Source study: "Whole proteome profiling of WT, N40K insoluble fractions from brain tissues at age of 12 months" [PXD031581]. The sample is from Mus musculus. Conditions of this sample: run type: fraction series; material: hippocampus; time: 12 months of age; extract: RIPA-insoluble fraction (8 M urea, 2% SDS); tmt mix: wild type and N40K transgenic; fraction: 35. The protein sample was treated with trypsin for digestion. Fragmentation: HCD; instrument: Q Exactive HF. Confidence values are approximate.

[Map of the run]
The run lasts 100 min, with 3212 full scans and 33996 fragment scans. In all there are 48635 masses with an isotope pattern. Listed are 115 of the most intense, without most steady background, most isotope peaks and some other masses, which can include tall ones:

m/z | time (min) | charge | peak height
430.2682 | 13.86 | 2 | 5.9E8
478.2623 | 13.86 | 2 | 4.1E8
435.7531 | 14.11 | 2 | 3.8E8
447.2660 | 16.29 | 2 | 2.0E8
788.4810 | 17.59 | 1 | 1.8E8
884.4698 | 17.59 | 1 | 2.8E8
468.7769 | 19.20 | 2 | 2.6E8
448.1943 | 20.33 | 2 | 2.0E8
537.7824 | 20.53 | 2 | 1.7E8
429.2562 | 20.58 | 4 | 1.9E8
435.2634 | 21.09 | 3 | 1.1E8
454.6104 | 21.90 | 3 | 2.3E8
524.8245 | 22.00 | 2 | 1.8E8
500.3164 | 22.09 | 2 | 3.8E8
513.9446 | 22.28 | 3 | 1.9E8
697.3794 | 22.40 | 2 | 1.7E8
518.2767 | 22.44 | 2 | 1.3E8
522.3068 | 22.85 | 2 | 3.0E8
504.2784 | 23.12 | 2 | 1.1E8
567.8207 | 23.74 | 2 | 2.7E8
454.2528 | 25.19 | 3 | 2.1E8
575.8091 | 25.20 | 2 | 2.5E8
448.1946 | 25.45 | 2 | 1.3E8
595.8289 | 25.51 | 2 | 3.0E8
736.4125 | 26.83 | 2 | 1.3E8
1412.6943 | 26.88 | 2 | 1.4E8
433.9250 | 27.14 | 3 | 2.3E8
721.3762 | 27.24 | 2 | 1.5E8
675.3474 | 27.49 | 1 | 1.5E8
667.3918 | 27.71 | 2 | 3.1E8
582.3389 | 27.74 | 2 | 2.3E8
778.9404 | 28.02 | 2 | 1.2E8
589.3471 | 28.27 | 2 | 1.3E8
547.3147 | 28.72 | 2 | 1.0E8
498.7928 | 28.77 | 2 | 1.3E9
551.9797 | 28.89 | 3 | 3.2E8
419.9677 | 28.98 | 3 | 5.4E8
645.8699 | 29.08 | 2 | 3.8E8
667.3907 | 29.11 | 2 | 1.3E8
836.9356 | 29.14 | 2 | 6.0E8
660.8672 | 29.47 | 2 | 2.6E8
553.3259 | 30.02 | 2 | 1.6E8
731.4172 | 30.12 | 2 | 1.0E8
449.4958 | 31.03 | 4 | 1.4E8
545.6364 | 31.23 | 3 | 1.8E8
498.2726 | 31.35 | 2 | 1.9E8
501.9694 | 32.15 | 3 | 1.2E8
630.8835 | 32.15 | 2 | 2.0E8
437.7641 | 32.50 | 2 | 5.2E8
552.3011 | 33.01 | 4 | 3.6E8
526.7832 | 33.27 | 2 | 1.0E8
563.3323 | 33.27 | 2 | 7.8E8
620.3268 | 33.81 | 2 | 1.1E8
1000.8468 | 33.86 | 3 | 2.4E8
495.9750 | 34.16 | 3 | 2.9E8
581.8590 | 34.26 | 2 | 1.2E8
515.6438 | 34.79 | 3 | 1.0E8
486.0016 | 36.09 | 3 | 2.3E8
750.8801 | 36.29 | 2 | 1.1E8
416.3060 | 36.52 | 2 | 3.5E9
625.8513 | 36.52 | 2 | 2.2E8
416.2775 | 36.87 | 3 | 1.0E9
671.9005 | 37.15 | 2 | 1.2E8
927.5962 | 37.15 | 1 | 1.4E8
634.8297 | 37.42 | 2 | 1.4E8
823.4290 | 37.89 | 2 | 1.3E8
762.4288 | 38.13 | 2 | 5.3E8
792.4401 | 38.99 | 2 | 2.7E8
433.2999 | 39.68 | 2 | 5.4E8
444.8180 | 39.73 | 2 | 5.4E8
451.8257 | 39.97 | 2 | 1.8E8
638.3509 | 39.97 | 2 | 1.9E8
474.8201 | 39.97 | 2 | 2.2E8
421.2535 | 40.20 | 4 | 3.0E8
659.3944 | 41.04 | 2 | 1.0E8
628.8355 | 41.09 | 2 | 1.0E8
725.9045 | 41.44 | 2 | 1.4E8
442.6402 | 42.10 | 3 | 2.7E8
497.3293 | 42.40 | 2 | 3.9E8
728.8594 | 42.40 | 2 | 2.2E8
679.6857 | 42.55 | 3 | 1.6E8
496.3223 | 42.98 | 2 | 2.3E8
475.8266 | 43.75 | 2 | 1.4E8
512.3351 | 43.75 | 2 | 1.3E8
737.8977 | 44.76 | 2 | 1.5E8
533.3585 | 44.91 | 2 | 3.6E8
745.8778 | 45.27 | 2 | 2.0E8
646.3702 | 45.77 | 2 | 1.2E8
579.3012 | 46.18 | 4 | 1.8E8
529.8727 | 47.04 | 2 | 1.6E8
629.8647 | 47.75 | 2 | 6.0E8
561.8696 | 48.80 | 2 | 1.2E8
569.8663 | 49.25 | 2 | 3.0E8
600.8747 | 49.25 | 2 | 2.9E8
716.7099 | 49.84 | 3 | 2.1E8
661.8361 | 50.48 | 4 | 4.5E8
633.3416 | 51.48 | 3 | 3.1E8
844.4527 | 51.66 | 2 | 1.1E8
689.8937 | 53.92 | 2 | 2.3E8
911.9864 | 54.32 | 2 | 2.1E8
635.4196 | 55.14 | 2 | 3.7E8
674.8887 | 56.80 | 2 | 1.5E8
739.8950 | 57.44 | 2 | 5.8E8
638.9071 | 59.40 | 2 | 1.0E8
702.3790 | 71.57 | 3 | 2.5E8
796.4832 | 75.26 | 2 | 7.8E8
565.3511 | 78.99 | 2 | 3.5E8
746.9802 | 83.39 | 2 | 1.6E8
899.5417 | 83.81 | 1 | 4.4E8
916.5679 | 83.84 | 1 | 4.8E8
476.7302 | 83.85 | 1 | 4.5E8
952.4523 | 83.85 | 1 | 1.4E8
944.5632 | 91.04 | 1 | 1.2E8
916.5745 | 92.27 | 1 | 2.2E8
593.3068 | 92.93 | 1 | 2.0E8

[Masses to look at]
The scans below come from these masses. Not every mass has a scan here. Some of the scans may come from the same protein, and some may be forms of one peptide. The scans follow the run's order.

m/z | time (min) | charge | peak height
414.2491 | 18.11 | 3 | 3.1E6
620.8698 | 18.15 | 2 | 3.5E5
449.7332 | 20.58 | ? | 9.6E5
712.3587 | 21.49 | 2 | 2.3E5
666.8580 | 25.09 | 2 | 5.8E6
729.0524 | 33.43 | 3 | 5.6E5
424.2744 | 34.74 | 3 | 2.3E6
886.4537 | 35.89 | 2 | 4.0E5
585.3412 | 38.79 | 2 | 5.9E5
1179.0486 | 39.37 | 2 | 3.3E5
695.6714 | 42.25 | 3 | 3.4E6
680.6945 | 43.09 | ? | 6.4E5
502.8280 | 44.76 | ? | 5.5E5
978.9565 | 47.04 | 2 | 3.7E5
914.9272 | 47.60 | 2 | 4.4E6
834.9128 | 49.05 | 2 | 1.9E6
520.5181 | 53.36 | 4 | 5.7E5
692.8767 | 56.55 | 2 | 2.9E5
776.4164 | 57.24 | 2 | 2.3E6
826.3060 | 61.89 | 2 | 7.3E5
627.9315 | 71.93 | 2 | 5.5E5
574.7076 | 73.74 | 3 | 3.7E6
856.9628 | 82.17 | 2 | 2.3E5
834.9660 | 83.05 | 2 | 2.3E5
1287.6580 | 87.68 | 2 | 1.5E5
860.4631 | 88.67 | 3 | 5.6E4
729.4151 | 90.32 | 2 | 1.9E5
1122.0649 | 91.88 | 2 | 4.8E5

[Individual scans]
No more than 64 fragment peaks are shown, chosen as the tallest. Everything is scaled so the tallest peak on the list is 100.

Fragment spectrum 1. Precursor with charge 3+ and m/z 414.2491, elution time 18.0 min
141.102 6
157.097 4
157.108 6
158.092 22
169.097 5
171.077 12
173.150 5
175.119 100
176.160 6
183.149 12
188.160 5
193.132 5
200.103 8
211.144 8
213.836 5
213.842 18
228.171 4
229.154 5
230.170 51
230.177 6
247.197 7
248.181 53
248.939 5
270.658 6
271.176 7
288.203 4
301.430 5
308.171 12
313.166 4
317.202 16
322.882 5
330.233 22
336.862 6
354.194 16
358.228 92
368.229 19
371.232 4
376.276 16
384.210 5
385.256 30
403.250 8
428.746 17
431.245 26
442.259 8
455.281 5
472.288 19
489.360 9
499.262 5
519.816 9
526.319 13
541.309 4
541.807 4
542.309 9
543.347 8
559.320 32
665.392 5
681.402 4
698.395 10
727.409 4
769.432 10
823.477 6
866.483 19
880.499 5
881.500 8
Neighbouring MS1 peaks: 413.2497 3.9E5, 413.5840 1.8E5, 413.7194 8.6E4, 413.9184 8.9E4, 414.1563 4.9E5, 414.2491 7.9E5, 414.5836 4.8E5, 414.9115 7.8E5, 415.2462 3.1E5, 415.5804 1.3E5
Peak assignments: int. PA-CO at 141.102, y1-H2O+ at 157.108, y1-NH3+ at 158.092, int. PA at 169.097, y1+ at 175.119, int. PL-CO at 183.149, y3++ at 193.132, int. PL at 211.144, cleaved tag at 230.170, y2-NH3+ at 271.176, y2+ at 288.203, a1+ at 330.233, b1+ at 358.228, y3-NH3+ at 368.229, y3+ at 385.256, b6++ at 428.746, y8++ at 442.259, b2+ at 455.281, y4+ at 472.288, int. PARSS at 499.262, b3+ at 526.319, y5-H2O+ at 541.309, y5+ at 559.320, b4-NH3+ at 665.392, y6-NH3+ at 698.395, y7-NH3+ at 769.432, y8-NH3+ at 866.483
Likeliest peptide: (tmt)-QPARSSPLR
Certainty: near certain, 99%

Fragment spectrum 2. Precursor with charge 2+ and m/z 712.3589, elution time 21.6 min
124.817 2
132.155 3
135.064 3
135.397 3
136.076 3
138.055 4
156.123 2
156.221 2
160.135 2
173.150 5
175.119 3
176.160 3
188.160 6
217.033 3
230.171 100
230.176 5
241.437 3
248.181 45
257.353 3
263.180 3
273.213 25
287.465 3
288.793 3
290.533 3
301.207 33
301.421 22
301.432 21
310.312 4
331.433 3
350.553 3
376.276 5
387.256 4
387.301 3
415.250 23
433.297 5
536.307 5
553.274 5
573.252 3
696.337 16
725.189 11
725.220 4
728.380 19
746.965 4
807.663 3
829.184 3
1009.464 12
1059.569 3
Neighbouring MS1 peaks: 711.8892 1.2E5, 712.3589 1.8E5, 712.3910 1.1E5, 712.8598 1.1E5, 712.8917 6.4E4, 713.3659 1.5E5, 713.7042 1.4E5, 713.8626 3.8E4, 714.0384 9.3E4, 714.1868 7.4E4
Peak assignments: cleaved tag at 230.171, a1+ at 273.213, b1+ at 301.207, y1+ at 376.276, a2+ at 387.256, b2+ at 415.250, y2+ at 536.307, y3+ at 696.337, b5+ at 728.380, y6+ at 1009.464
Likeliest peptide: (tmt)-ANPTDC(cam)C(cam)K(tmt)
Certainty: near certain, 98%

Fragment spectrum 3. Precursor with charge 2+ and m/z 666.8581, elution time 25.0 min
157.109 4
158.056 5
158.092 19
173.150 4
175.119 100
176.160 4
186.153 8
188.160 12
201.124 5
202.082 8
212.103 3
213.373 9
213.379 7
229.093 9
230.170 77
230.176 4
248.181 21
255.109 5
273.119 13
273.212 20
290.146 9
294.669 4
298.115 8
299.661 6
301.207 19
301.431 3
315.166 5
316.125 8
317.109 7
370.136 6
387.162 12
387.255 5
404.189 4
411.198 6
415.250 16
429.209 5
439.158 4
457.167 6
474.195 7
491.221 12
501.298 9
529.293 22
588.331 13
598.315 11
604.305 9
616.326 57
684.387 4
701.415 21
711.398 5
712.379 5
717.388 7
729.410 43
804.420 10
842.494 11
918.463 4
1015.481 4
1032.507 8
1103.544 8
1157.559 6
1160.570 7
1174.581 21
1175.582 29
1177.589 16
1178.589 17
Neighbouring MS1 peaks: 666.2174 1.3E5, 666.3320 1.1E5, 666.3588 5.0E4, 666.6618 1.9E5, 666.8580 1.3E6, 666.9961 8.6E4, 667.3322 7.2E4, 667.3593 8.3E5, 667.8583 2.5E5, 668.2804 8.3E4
Peak assignments: y1-H2O+ at 157.109, y1-NH3+ at 158.092, y1+ at 175.119, int. SL at 201.124, int. NS at 202.082, int. NN at 229.093, cleaved tag at 230.170, y2-NH3+ at 273.119, a1+ at 273.212, y2+ at 290.146, int. NNS-H2O at 298.115, b1+ at 301.207, int. NSL at 315.166, int. NNS at 316.125, int. SND at 317.109, y3-NH3+ at 387.162, a2+ at 387.255, y3+ at 404.189, b2+ at 415.250, int. NNSL at 429.209, y4-NH3+ at 474.195, y4+ at 491.221, a3+ at 501.298, b3+ at 529.293, a4+ at 588.331, b4-H2O+ at 598.315, y5+ at 604.305, b4+ at 616.326, a5+ at 701.415, b5-H2O+ at 711.398, b5-NH3+ at 712.379, y6+ at 717.388, b5+ at 729.410, y7+ at 804.420, b6+ at 842.494, y8+ at 918.463, y9-NH3+ at 1015.481, y9+ at 1032.507
Likeliest peptide: (tmt)-ANNSLISNDR
Certainty: near certain, 99%

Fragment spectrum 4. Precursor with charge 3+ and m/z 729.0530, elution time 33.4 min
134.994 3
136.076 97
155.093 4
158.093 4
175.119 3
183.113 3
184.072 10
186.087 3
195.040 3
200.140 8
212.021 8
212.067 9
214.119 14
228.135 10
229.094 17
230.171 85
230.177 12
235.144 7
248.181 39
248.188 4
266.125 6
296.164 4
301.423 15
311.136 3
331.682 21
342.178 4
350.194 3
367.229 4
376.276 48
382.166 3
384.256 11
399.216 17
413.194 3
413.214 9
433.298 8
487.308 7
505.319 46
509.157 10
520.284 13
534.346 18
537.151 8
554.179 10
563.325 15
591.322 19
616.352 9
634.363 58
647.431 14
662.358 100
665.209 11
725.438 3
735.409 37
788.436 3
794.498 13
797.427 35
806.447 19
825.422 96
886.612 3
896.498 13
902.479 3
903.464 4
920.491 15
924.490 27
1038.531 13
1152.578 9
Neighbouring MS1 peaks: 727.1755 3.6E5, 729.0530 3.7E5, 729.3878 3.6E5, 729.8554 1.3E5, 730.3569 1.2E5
Peak assignments: Y immonium at 136.076, int. NA-CO at 158.093, int. NA at 186.087, int. NL-CO at 200.140, int. VN at 214.119, int. NL at 228.135, int. NN at 229.094, cleaved tag at 230.171, b3++ at 296.164, b4++ at 331.682, int. NNL at 342.178, b1+ at 367.229, y1+ at 376.276, b5++ at 413.214, y2-H2O+ at 487.308, y2+ at 505.319, b2+ at 520.284, a3+ at 563.325, b3+ at 591.322, y3-H2O+ at 616.352, y3+ at 634.363, b4+ at 662.358, y4+ at 735.409, y5-H2O+ at 788.436, a5+ at 797.427, y5+ at 806.447, b5+ at 825.422, a6+ at 896.498, y6-H2O+ at 902.479, y6-NH3+ at 903.464, y6+ at 920.491, b6+ at 924.490, b7+ at 1038.531, b8+ at 1152.578
Likeliest peptide: (tmt)-HH(ox)AAYVNNLNATEEK(tmt)
Certainty: likely, 75%

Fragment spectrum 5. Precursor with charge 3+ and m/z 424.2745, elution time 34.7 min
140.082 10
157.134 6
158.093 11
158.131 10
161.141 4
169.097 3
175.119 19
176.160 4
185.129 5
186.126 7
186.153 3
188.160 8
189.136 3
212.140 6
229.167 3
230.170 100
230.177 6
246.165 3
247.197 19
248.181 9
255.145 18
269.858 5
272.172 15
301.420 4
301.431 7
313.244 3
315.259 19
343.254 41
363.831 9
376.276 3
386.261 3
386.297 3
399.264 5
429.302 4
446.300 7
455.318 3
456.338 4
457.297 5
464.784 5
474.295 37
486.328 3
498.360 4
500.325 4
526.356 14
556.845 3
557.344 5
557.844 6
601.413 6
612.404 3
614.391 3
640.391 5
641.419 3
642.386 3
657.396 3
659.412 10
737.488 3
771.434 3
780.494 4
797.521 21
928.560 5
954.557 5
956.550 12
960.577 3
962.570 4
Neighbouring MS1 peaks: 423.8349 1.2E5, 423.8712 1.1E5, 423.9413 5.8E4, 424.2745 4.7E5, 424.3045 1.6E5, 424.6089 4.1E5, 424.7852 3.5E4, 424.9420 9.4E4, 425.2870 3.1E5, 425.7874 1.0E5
Peak assignments: y1-NH3+ at 158.093, y1+ at 175.119, cleaved tag at 230.170, y2-NH3+ at 255.145, y2+ at 272.172, a1+ at 315.259, b1+ at 343.254, y5++ at 399.264, a2+ at 446.300, y6++ at 464.784, b2+ at 474.295, b5++ at 500.325, int. PAK(tmt) at 526.356, y3-NH3+ at 612.404, a4+ at 614.391, b4+ at 642.386, int. MPAK(tmt) at 657.396, y5-NH3+ at 780.494, y5+ at 797.521, y6+ at 928.560
Likeliest peptide: (tmt)-LMPAK(tmt)PR
Certainty: very likely, 95%

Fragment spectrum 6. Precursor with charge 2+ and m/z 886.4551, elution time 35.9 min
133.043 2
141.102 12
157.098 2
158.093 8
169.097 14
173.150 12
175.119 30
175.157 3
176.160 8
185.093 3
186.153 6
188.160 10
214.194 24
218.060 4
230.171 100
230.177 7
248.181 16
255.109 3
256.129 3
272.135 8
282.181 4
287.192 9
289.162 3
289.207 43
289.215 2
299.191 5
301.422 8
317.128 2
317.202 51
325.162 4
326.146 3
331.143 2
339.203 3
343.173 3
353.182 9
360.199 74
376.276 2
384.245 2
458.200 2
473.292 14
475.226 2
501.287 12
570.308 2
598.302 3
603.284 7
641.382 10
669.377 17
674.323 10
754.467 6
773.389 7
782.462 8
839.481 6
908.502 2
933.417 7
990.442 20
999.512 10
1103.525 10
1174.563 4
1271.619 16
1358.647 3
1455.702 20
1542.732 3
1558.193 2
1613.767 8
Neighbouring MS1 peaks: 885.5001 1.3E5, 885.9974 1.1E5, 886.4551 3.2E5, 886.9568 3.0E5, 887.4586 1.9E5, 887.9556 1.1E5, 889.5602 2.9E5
Peak assignments: C(cam) immonium at 133.043, int. PA-CO at 141.102, int. PS-CO at 157.098, y1-NH3+ at 158.093, int. PA at 169.097, y1+ at 175.119, int. PS at 185.093, int. GC(cam) at 218.060, cleaved tag at 230.171, int. SPA at 256.129, y2-NH3+ at 272.135, int. PAI at 282.181, y2+ at 289.162, a1+ at 289.207, int. GC(cam)V at 317.128, b1+ at 317.202, int. IGC(cam) at 331.143, int. PAIG at 339.203, y3-NH3+ at 343.173, int. PSPA at 353.182, y3+ at 360.199, y4-NH3+ at 458.200, a3+ at 473.292, y4+ at 475.226, b3+ at 501.287, int. PAIGC(cam)V at 598.302, y6+ at 603.284, a5+ at 641.382, b5+ at 669.377, y7+ at 674.323, a6+ at 754.467, y8+ at 773.389, b6+ at 782.462, b7+ at 839.481, y9+ at 933.417, y10+ at 990.442, b8+ at 999.512, y11+ at 1103.525, y12+ at 1174.563, y13+ at 1271.619, y14+ at 1358.647, y15+ at 1455.702
Likeliest peptide: (tmt)-SPSPAIGC(cam)VAGADANR
Certainty: near certain, 99%

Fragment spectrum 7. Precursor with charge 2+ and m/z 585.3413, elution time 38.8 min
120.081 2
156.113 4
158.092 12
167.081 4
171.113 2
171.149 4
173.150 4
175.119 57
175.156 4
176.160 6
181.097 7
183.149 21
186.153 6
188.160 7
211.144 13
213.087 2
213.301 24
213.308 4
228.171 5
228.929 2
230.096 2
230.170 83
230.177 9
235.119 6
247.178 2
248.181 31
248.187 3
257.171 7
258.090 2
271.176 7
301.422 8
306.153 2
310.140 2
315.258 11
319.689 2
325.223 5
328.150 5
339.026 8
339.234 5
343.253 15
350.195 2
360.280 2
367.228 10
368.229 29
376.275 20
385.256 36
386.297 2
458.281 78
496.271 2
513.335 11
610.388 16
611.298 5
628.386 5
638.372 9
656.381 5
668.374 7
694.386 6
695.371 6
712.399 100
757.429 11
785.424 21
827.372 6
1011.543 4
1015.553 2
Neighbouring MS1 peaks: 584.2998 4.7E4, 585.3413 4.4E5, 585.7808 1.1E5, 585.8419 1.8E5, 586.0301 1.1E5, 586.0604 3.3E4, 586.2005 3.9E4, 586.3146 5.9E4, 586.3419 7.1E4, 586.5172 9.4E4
Peak assignments: y1-NH3+ at 158.092, y1+ at 175.119, int. PI-CO at 183.149, int. PI at 211.144, int. DP at 213.087, cleaved tag at 230.170, y2-NH3+ at 271.176, int. PTE-H2O at 310.140, a1+ at 315.258, int. PTE at 328.150, b1+ at 343.253, y3-NH3+ at 368.229, y3+ at 385.256, b2+ at 458.281, a4+ at 628.386, b4-H2O+ at 638.372, b4+ at 656.381, y6-H2O+ at 694.386, y6-NH3+ at 695.371, y6+ at 712.399, a5+ at 757.429, b5+ at 785.424
Likeliest peptide: (tmt)-LDPTEPIR
Certainty: near certain, 99%

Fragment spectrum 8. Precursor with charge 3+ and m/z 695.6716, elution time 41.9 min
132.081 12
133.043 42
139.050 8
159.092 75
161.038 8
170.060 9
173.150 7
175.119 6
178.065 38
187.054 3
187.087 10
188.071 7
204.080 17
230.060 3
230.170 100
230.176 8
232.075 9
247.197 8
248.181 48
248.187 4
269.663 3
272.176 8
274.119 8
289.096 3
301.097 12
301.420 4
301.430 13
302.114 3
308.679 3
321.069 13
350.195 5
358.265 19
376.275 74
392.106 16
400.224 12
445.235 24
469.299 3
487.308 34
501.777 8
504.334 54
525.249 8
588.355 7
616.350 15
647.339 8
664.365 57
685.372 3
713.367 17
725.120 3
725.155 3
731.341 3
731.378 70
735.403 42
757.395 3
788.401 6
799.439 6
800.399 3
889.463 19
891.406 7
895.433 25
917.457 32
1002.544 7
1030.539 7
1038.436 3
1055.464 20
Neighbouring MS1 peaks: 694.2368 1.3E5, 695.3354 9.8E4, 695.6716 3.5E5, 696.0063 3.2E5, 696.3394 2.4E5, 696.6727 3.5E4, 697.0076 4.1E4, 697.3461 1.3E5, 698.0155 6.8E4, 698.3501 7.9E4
Peak assignments: C(cam) immonium at 133.043, W immonium at 159.092, int. C(cam)A-CO at 204.080, cleaved tag at 230.170, int. C(cam)A at 232.075, int. DW-CO at 274.119, int. C(cam)Q at 289.096, int. DW at 302.114, b3++ at 308.679, int. C(cam)C(cam) at 321.069, y1-H2O+ at 358.265, y1+ at 376.275, int. C(cam)C(cam)A at 392.106, b2-H2O+ at 469.299, b2+ at 487.308, y2+ at 504.334, a3+ at 588.355, b3+ at 616.350, y3-NH3+ at 647.339, y3+ at 664.365, b4-H2O+ at 713.367, b4+ at 731.378, y4+ at 735.403, a5+ at 889.463, y5+ at 895.433, b5+ at 917.457, a6+ at 1002.544, b6+ at 1030.539, y6-NH3+ at 1038.436, y6+ at 1055.464
Likeliest peptide: K(tmt)EEDWIC(cam)C(cam)AC(cam)QK(tmt)
Certainty: very likely, 85%
Close rivals: (tmt)-KEEDWIC(cam)C(cam)AC(cam)QK(tmt) - long shot, 15%
Positional isomers that this scan does not fully resolve.

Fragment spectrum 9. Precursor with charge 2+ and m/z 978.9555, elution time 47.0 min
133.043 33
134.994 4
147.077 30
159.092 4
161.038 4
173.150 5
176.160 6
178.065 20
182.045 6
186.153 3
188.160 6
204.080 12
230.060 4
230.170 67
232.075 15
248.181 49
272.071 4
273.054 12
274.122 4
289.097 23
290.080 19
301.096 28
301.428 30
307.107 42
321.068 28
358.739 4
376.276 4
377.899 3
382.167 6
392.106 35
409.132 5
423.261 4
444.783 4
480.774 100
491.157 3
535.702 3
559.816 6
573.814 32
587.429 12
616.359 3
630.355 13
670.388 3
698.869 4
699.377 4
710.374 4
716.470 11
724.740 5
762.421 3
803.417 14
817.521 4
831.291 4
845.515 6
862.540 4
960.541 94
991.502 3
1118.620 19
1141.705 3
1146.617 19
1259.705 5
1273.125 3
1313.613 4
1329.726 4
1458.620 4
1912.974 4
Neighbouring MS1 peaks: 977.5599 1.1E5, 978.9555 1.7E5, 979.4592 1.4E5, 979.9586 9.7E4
Peak assignments: C(cam) immonium at 133.043, y1+ at 147.077, W immonium at 159.092, cleaved tag at 230.170, y2-H2O+ at 289.097, y2-NH3+ at 290.080, y2+ at 307.107, int. C(cam)C(cam)A at 392.106, b5++ at 573.814, b1+ at 587.429, b6++ at 630.355, b7++ at 710.374, b2+ at 716.470, a3+ at 817.521, b3+ at 845.515, b4+ at 960.541, a5+ at 1118.620, b5+ at 1146.617, b6+ at 1259.705
Likeliest peptide: (tmt)-K(tmt)EEDWIC(cam)C(cam)AC(cam)Q
Certainty: near certain, 99%

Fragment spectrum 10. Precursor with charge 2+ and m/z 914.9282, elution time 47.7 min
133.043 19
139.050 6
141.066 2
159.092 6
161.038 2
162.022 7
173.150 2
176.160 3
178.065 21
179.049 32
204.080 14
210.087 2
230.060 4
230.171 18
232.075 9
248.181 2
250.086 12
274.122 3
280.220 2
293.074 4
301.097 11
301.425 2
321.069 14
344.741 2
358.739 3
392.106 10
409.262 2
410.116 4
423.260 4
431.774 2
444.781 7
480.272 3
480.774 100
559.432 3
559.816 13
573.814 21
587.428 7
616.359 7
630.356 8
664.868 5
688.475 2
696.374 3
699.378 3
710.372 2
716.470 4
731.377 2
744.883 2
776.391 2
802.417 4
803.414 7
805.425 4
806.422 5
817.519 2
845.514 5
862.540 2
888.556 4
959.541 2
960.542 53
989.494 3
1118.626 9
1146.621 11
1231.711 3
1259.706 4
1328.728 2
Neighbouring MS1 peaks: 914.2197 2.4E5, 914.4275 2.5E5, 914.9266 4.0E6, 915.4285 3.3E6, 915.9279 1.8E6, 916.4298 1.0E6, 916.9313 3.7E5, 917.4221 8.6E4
Relative to scan 9, this peptide measures about 128.05 Da lighter. Recurring here: that scan's b2+, b3+, b4+, b5+, b5++, b6+, b6++ and b7++. Moved by the same mass: that scan's y2+ to 179.049 (y1+ here).
Peak assignments: C(cam) immonium at 133.043, W immonium at 159.092, y1-H2O+ at 161.038, y1+ at 179.049, cleaved tag at 230.171, y2-H2O+ at 232.075, y2+ at 250.086, y3-H2O+ at 392.106, y3+ at 410.116, a1+ at 559.432, b5++ at 573.814, b1+ at 587.428, b6++ at 630.356, a2+ at 688.475, b7++ at 710.372, b2+ at 716.470, a3+ at 817.519, b3+ at 845.514, b4+ at 960.542, a5+ at 1118.626, b5+ at 1146.621, a6+ at 1231.711, b6+ at 1259.706
Likeliest peptide: (tmt)-K(tmt)EEDWIC(cam)C(cam)AC(cam)
Certainty: near certain, 99%

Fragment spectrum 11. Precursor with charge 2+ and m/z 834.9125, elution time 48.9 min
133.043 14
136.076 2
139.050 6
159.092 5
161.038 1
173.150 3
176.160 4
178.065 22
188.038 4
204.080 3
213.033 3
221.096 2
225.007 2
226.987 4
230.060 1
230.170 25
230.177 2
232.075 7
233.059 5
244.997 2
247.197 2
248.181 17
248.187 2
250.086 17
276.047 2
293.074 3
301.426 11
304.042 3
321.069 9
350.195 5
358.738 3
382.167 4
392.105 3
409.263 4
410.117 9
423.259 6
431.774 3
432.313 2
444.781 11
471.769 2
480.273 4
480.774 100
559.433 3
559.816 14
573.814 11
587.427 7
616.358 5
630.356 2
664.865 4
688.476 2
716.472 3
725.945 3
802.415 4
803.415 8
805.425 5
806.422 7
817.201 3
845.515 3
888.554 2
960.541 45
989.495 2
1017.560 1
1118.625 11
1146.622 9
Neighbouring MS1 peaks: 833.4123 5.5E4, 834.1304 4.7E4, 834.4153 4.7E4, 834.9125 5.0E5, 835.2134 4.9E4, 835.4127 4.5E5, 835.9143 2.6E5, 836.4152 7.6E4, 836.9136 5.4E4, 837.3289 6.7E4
Relative to scan 10, this peptide measures about 160.03 Da lighter. Recurring here: scan 10's b1+, b2+, b3+, b4+, b5+, b5++ and b6++. Moved by the same mass: scan 10's y3+ to 250.086 (y2+ here).
Peak assignments: C(cam) immonium at 133.043, W immonium at 159.092, cleaved tag at 230.170, y2-H2O+ at 232.075, y2+ at 250.086, int. C(cam)C(cam)-CO at 293.074, int. C(cam)C(cam) at 321.069, y3-H2O+ at 392.105, y3+ at 410.117, b4-H2O++ at 471.769, b4++ at 480.774, a1+ at 559.433, b5++ at 573.814, b1+ at 587.427, b6++ at 630.356, a2+ at 688.476, b2+ at 716.472, b3+ at 845.515, b4+ at 960.541, a5+ at 1118.625, b5+ at 1146.622
Likeliest peptide: (tmt)-K(tmt)EEDWIC(cam)C(cam)A
Certainty: near certain, 99%

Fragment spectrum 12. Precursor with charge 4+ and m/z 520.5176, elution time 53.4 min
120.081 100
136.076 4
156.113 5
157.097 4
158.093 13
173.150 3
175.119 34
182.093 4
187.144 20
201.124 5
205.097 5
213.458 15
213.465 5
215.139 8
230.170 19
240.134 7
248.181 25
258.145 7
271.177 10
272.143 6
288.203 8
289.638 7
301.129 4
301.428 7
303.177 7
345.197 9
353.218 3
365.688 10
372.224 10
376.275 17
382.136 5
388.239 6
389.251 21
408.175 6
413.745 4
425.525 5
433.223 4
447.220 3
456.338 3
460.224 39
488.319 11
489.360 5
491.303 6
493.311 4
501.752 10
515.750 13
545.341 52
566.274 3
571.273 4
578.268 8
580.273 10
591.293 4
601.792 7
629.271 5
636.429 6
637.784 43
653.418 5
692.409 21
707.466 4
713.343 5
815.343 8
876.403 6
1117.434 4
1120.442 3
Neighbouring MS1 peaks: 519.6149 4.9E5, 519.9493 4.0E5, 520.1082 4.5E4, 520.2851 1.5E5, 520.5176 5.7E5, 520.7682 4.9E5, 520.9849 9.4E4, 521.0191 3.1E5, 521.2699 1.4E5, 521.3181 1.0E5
Peak assignments: F immonium at 120.081, Y immonium at 136.076, int. GV at 157.097, y1-NH3+ at 158.093, y1+ at 175.119, int. TL-CO at 187.144, int. VT at 201.124, int. FG at 205.097, int. TL at 215.139, cleaved tag at 230.170, int. GVT-H2O at 240.134, int. GVT at 258.145, y2-NH3+ at 271.177, y2+ at 288.203, int. YH at 301.129, b1+ at 345.197, b4++ at 365.688, y3-NH3+ at 372.224, int. HED at 382.136, y3+ at 389.251, b8+++ at 425.525, b5++ at 447.220, b2+ at 460.224, y4+ at 488.319, b6++ at 515.750, y5+ at 545.341, int. NRYH at 571.273, b7++ at 580.273, b8-NH3++ at 629.271, b8++ at 637.784, y6+ at 692.409, b4-NH3+ at 713.343, b5-NH3+ at 876.403
Likeliest peptide: (tmt)-DDNRYHEDIFGVTLR
Certainty: near certain, 99%

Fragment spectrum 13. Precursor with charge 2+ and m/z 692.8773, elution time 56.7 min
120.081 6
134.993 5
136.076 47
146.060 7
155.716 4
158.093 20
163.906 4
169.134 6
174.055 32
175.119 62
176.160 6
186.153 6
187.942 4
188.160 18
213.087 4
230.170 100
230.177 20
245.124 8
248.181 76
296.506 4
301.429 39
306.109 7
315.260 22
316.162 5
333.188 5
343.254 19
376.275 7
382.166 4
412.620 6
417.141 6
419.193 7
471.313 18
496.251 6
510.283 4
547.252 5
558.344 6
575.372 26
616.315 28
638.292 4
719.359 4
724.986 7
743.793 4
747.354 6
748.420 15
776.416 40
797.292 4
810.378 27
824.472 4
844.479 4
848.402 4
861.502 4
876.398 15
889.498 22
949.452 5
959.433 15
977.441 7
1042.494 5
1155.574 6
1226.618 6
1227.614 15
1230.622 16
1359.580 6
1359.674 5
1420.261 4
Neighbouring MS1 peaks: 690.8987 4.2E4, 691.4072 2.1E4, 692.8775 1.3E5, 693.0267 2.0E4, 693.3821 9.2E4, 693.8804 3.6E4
Peak assignments: Y immonium at 136.076, y1-NH3+ at 158.093, y1+ at 175.119, cleaved tag at 230.170, y2-NH3+ at 245.124, a1+ at 315.260, y3-NH3+ at 316.162, y3+ at 333.188, b1+ at 343.254, int. SW(diox)L at 419.193, b2+ at 471.313, y4+ at 496.251, int. QSW(diox)L at 547.252, b3+ at 558.344, a4+ at 748.420, b4+ at 776.416, y6-NH3+ at 810.378, a5+ at 861.502, b5+ at 889.498, y8+ at 1042.494
Likeliest peptide: (tmt)-LQSW(diox)LYASR
Certainty: very likely, 90%

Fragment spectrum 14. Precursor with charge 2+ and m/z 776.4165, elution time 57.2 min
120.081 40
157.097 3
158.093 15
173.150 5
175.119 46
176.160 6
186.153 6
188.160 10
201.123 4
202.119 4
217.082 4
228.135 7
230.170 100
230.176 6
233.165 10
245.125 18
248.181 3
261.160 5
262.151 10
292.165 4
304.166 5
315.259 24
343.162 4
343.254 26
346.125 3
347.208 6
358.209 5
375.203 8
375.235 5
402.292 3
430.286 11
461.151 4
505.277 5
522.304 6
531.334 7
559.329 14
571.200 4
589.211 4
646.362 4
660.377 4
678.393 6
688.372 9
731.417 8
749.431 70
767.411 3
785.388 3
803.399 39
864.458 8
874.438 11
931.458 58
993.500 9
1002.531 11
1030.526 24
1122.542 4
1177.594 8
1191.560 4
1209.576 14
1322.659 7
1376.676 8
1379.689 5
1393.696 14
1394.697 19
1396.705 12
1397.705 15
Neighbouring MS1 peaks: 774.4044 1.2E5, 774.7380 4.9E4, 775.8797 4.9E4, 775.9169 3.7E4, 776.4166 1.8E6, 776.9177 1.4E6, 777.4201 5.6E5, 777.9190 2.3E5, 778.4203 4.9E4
Peak assignments: F immonium at 120.081, int. GV at 157.097, y1-NH3+ at 158.093, y1+ at 175.119, int. IS at 201.123, int. SE at 217.082, int. AGV at 228.135, cleaved tag at 230.170, int. FI-CO at 233.165, y2-NH3+ at 245.125, int. FI at 261.160, y2+ at 262.151, int. GVF at 304.166, a1+ at 315.259, int. DAGV at 343.162, b1+ at 343.254, int. SEE at 346.125, y3-NH3+ at 358.209, int. AGVF at 375.203, y3+ at 375.235, a2+ at 402.292, b2+ at 430.286, int. SEED at 461.151, y4-NH3+ at 505.277, y4+ at 522.304, a3+ at 531.334, b3+ at 559.329, y6-H2O+ at 660.377, y6+ at 678.393, b4+ at 688.372, y7-H2O+ at 731.417, y7+ at 749.431, parent-H2O++ at 767.411, b5-H2O+ at 785.388, b5+ at 803.399, y8+ at 864.458, b6+ at 874.438, b7+ at 931.458, y9+ at 993.500, a8+ at 1002.531, b8+ at 1030.526, y10+ at 1122.542, b9+ at 1177.594, y11-H2O+ at 1191.560, y11+ at 1209.576
Likeliest peptide: (tmt)-LSEEDAGVFISR
Certainty: near certain, 99%

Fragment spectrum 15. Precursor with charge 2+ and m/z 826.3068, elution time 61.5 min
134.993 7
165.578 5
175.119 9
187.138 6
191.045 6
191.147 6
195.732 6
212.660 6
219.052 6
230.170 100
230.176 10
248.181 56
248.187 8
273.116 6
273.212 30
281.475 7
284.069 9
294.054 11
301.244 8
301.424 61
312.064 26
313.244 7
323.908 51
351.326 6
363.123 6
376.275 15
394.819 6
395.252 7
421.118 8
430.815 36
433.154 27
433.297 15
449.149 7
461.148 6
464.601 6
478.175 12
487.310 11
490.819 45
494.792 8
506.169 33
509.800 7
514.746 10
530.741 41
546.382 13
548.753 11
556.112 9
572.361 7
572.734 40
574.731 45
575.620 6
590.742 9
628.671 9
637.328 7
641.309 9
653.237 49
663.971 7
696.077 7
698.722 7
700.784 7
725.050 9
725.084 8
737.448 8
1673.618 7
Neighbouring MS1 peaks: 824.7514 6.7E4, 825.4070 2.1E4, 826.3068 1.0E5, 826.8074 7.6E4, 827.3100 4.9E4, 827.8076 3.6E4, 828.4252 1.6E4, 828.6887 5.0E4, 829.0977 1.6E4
Peak assignments: none
Likeliest peptide: no peptide assigned

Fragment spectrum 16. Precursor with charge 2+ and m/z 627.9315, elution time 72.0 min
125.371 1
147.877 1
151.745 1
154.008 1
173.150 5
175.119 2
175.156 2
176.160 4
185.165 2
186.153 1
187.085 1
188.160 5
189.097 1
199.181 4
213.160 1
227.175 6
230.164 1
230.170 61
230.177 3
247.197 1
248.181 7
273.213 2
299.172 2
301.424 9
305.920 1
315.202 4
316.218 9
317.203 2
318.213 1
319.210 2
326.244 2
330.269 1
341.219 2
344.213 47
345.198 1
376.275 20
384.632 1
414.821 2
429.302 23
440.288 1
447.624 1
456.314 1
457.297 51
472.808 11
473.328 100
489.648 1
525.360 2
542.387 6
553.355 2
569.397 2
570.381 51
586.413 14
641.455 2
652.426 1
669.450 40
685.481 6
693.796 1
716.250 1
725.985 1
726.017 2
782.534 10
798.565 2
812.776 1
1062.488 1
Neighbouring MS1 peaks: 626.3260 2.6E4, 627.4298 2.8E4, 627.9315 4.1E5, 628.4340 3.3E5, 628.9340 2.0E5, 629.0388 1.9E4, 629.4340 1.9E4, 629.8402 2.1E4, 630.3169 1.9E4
Peak assignments: int. IV-CO at 185.165, int. LI-CO at 199.181, int. IV at 213.160, int. LI at 227.175, cleaved tag at 230.170, a1+ at 316.218, int. LIV at 326.244, b1+ at 344.213, y1+ at 376.275, a2+ at 429.302, b2+ at 457.297, y2+ at 473.328, a3+ at 542.387, b3-NH3+ at 553.355, b3+ at 570.381, y3+ at 586.413, a4+ at 641.455, b4-NH3+ at 652.426, b4+ at 669.450, y4+ at 685.481, b5+ at 782.534, y5+ at 798.565
Likeliest peptide: (tmt)-NLIVIPK(tmt)
Certainty: near certain, 99%

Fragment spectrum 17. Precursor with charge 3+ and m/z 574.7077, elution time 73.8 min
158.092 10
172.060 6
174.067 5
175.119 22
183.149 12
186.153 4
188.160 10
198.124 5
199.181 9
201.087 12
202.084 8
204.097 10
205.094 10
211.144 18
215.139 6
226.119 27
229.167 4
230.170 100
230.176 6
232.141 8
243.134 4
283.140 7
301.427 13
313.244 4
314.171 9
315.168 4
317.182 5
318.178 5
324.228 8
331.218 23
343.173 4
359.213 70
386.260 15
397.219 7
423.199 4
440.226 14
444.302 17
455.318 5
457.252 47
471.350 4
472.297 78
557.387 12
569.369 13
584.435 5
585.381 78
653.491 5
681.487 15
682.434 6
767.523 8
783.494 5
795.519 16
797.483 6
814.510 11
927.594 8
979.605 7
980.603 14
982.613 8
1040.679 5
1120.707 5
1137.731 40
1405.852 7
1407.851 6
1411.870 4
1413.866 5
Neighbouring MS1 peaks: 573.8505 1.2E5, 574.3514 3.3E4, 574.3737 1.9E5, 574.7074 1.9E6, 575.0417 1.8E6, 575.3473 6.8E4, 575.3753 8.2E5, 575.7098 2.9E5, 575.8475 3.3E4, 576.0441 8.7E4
Peak assignments: y1-NH3+ at 158.092, y1+ at 175.119, int. LP-CO at 183.149, int. PQ-CO at 198.124, int. LP at 211.144, int. PQ at 226.119, cleaved tag at 230.170, y2+ at 232.141, int. PQG at 283.140, int. LLP at 324.228, a1+ at 331.218, y3-NH3+ at 343.173, b1+ at 359.213, y4-NH3+ at 440.226, a2+ at 444.302, int. K(tmt)P at 455.318, y4+ at 457.252, int. IK(tmt) at 471.350, b2+ at 472.297, a3+ at 557.387, y8++ at 569.369, int. LIK(tmt) at 584.435, b3+ at 585.381, int. PLIK(tmt) at 681.487, b4+ at 682.434, a5+ at 767.523, b5+ at 795.519, y5-NH3+ at 797.483, y5+ at 814.510, y6+ at 927.594, y7+ at 1040.679, y8-NH3+ at 1120.707, y8+ at 1137.731
Likeliest peptide: (tmt)-ELLPLIK(tmt)PQGR
Certainty: near certain, 99%

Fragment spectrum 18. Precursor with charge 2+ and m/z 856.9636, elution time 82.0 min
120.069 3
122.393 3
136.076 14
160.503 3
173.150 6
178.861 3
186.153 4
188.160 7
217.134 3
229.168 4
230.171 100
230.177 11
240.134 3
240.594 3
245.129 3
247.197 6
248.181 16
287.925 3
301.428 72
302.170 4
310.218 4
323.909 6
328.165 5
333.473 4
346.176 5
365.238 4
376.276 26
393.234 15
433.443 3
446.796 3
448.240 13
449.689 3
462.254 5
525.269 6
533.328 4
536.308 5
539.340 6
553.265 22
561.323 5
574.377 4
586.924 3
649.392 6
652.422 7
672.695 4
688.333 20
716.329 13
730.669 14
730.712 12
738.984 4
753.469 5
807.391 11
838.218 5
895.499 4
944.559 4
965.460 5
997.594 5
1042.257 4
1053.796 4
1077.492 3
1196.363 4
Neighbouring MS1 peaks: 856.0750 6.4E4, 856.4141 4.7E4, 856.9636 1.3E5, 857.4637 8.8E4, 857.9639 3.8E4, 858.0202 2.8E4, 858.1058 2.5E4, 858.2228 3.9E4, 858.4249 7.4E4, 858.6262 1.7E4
Peak assignments: Y immonium at 136.076, cleaved tag at 230.171, int. PFT-H2O at 328.165, int. PFT at 346.176, a1+ at 365.238, y1+ at 376.276, b1+ at 393.234, a2+ at 525.269, y2+ at 539.340, b2+ at 553.265, y3+ at 652.422, a3+ at 688.333, b3+ at 716.329, y4+ at 753.469, y6+ at 997.594
Likeliest peptide: (tmt)-YC(cam)YPFTIYK(tmt)
Certainty: near certain, 99%

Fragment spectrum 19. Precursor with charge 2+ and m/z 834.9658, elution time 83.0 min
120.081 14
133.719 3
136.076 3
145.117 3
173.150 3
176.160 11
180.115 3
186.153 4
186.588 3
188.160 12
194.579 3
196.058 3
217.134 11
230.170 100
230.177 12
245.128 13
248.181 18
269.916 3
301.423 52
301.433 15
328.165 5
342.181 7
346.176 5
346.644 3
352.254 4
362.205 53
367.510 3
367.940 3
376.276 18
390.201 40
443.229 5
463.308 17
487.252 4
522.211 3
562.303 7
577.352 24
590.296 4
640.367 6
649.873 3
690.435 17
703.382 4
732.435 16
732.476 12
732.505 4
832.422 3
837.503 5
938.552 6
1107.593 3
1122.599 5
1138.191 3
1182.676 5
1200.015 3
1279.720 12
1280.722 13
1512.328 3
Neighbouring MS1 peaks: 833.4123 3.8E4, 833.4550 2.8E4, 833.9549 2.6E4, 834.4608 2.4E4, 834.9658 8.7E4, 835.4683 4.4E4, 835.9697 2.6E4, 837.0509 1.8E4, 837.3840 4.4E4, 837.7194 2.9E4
Peak assignments: F immonium at 120.081, cleaved tag at 230.170, int. PFT-H2O at 328.165, int. PPF at 342.181, int. PFT at 346.176, a1+ at 362.205, y1+ at 376.276, b1+ at 390.201, int. PPFT at 443.229, y2+ at 463.308, b2+ at 487.252, y3+ at 577.352, int. PPFTF at 590.296, y9++ at 640.367, y4+ at 690.435, int. PPFTFL at 703.382, b5+ at 832.422, y5+ at 837.503, y6+ at 938.552, y8+ at 1182.676, y9+ at 1279.720, y9+ isotope at 1280.722
Likeliest peptide: (tmt)-C(cam)PPFTFLNSK(tmt)
Certainty: near certain, 99%

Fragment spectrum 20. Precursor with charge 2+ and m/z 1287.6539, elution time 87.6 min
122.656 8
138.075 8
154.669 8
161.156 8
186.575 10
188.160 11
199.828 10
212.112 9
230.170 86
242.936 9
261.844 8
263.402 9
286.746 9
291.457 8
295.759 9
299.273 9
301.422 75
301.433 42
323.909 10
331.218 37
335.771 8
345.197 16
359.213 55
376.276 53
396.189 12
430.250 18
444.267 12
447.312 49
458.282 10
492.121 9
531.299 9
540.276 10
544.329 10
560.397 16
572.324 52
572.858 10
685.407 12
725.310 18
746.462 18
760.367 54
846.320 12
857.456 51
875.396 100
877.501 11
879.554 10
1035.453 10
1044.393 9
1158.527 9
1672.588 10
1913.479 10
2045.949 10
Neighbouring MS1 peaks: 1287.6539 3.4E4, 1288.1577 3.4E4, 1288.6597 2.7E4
Peak assignments: cleaved tag at 230.170, a1+ at 331.218, b1+ at 359.213, y1+ at 376.276, b2+ at 430.250, y2+ at 447.312, b3+ at 531.299, y3+ at 560.397, y5+ at 746.462, b5+ at 760.367, b6+ at 875.396, y6+ at 877.501, b8+ at 1158.527
Likeliest peptide: (tmt)-EATNDDPWGPSGQLMGEIAK(tmt)
Certainty: near certain, 99%

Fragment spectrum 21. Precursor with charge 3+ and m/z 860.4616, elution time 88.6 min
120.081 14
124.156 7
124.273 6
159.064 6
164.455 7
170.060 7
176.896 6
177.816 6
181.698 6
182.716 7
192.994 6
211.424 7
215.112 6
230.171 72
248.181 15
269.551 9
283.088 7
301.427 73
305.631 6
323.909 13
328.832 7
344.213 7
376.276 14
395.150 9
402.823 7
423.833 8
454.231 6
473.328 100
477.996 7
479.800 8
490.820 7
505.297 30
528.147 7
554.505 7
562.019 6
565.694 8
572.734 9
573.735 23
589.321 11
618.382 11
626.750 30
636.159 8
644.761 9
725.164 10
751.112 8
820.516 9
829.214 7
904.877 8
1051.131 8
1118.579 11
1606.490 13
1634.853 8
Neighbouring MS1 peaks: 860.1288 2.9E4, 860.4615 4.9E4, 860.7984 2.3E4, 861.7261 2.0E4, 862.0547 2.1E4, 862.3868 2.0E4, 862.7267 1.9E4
Peak assignments: F immonium at 120.081, cleaved tag at 230.171, y1+ at 376.276, int. PC(cam)H at 395.150, y2+ at 473.328, b2+ at 505.297, b3+ at 618.382, y5+ at 820.516, b8+ at 1118.579
Likeliest peptide: (tmt)-FQISNNGQVPC(cam)HFSFIPK(tmt) with an M+1 precursor
Certainty: very likely, 85%

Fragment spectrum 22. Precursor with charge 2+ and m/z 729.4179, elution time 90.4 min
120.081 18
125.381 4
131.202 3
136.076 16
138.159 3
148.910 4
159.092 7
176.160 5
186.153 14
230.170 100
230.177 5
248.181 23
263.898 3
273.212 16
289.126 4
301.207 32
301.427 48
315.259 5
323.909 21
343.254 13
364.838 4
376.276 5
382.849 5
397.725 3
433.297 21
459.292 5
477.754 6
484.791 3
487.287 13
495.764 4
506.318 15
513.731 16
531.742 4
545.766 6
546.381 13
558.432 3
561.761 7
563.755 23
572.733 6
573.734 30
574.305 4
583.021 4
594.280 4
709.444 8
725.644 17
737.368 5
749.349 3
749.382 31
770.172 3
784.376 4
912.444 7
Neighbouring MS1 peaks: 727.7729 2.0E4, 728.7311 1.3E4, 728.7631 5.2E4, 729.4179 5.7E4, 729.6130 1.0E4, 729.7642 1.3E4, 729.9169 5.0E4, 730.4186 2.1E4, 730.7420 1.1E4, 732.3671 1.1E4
Peak assignments: F immonium at 120.081, Y immonium at 136.076, W immonium at 159.092, cleaved tag at 230.170, a1+ at 273.212, b1+ at 301.207, y1+ at 376.276, y2+ at 433.297, a2+ at 459.292, b2+ at 487.287, y3+ at 546.381, y4+ at 709.444, b4+ at 749.382, b5+ at 912.444
Likeliest peptide: (tmt)-AWFDYLGK(tmt)
Certainty: near certain, 99%

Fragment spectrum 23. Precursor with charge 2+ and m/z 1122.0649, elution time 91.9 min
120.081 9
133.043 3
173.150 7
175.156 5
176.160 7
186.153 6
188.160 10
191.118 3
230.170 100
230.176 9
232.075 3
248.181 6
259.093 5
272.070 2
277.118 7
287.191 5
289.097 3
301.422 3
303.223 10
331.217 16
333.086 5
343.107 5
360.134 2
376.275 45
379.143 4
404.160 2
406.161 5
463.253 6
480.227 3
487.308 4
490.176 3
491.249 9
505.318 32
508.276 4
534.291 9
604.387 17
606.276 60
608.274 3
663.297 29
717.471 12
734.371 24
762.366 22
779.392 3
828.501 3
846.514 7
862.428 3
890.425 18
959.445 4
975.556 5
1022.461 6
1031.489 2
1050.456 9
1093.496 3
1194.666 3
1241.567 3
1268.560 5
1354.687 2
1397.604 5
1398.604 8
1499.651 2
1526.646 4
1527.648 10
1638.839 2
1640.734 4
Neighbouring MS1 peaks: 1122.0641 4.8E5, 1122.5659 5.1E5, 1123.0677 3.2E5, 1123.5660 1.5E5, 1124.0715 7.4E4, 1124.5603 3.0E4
Peak assignments: F immonium at 120.081, C(cam) immonium at 133.043, cleaved tag at 230.170, int. C(cam)A at 232.075, int. EE at 259.093, int. FE at 277.118, int. QC(cam) at 289.097, a1+ at 303.223, b1+ at 331.217, int. C(cam)DG at 333.086, int. QC(cam)A at 360.134, y1+ at 376.275, int. C(cam)AF at 379.143, int. FEE at 406.161, a2+ at 463.253, y2-H2O+ at 487.308, b2+ at 491.249, y2+ at 505.318, y3+ at 604.387, b3+ at 606.276, b4+ at 663.297, y4+ at 717.471, a5+ at 734.371, b5+ at 762.366, y5-H2O+ at 828.501, y5+ at 846.514, a6+ at 862.428, b6+ at 890.425, y6+ at 975.556, a7+ at 1022.461, b7+ at 1050.456, b9+ at 1268.560, b10+ at 1397.604, b10+ isotope at 1398.604, b11+ at 1526.646
Likeliest peptide: (tmt)-TC(cam)DGVQC(cam)AFEELVEK(tmt)
Certainty: near certain, 99%

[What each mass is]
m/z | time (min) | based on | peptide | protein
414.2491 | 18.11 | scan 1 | (tmt)-QPARSSPLR | Mobp
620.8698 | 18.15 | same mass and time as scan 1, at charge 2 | (tmt)-QPARSSPLR | Mobp
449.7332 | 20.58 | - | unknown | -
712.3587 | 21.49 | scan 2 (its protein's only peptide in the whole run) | (tmt)-ANPTDC(cam)C(cam)K(tmt) | Chrd (rests on one peptide)
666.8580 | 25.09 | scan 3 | (tmt)-ANNSLISNDR | Nos1
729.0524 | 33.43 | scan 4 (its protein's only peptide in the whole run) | (tmt)-HH(ox)AAYVNNLNATEEK(tmt) (uncertain) | Sod2, if the peptide is right (rests on one peptide)
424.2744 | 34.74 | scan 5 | (tmt)-LMPAK(tmt)PR | Mobp
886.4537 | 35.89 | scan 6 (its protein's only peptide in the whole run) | (tmt)-SPSPAIGC(cam)VAGADANR | Hycc1 (rests on one peptide)
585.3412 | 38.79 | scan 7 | (tmt)-LDPTEPIR | Galnt14
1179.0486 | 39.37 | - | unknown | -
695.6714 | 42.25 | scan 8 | K(tmt)EEDWIC(cam)C(cam)AC(cam)QK(tmt) (site uncertain) | Mobp
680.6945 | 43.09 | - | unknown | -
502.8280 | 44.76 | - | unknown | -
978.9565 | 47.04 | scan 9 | (tmt)-K(tmt)EEDWIC(cam)C(cam)AC(cam)Q | Mobp
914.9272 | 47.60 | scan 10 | (tmt)-K(tmt)EEDWIC(cam)C(cam)AC(cam) | Mobp
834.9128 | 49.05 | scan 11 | (tmt)-K(tmt)EEDWIC(cam)C(cam)A | Mobp
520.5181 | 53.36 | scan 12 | (tmt)-DDNRYHEDIFGVTLR | Nos1
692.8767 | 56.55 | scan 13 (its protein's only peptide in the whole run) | (tmt)-LQSW(diox)LYASR | Ndufa10 (rests on one peptide)
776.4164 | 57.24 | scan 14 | (tmt)-LSEEDAGVFISR | Nos1
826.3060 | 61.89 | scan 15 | unknown | -
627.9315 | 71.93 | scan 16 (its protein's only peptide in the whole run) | (tmt)-NLIVIPK(tmt) | Akr1e2 (rests on one peptide)
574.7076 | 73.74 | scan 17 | (tmt)-ELLPLIK(tmt)PQGR | Cbr1
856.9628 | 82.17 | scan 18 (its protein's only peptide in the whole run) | (tmt)-YC(cam)YPFTIYK(tmt) | Dock11 (rests on one peptide)
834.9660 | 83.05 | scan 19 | (tmt)-C(cam)PPFTFLNSK(tmt) | Mobp
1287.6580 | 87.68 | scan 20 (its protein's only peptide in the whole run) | (tmt)-EATNDDPWGPSGQLMGEIAK(tmt) | Clint1 (rests on one peptide)
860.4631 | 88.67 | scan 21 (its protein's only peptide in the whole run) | (tmt)-FQISNNGQVPC(cam)HFSFIPK(tmt) with an M+1 precursor | Ocrl (rests on one peptide)
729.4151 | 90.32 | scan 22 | (tmt)-AWFDYLGK(tmt) | Galnt14
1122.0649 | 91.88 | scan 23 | (tmt)-TC(cam)DGVQC(cam)AFEELVEK(tmt) | Rab18

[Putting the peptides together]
- Scans 1, 5, 8, 9, 10, 11 and 19: 7 peptides of Myelin-associated oligodendrocyte basic protein (Mobp, Q9D2P8). These scans cover residues 27-36, 56-67, 100-106 and 145-153 of its 170 residues.
- Scans 3, 12 and 14: 3 peptides of Nitric oxide synthase 1 (Nos1, Q9Z0J4). These scans cover residues 953-962, 1372-1383 and 1386-1400 of its 1429 residues.
- Scans 7 and 22: 2 peptides of Polypeptide N-acetylgalactosaminyltransferase 14 (Galnt14, Q8BVG5). These scans cover residues 269-276 and 290-297 of its 550 residues.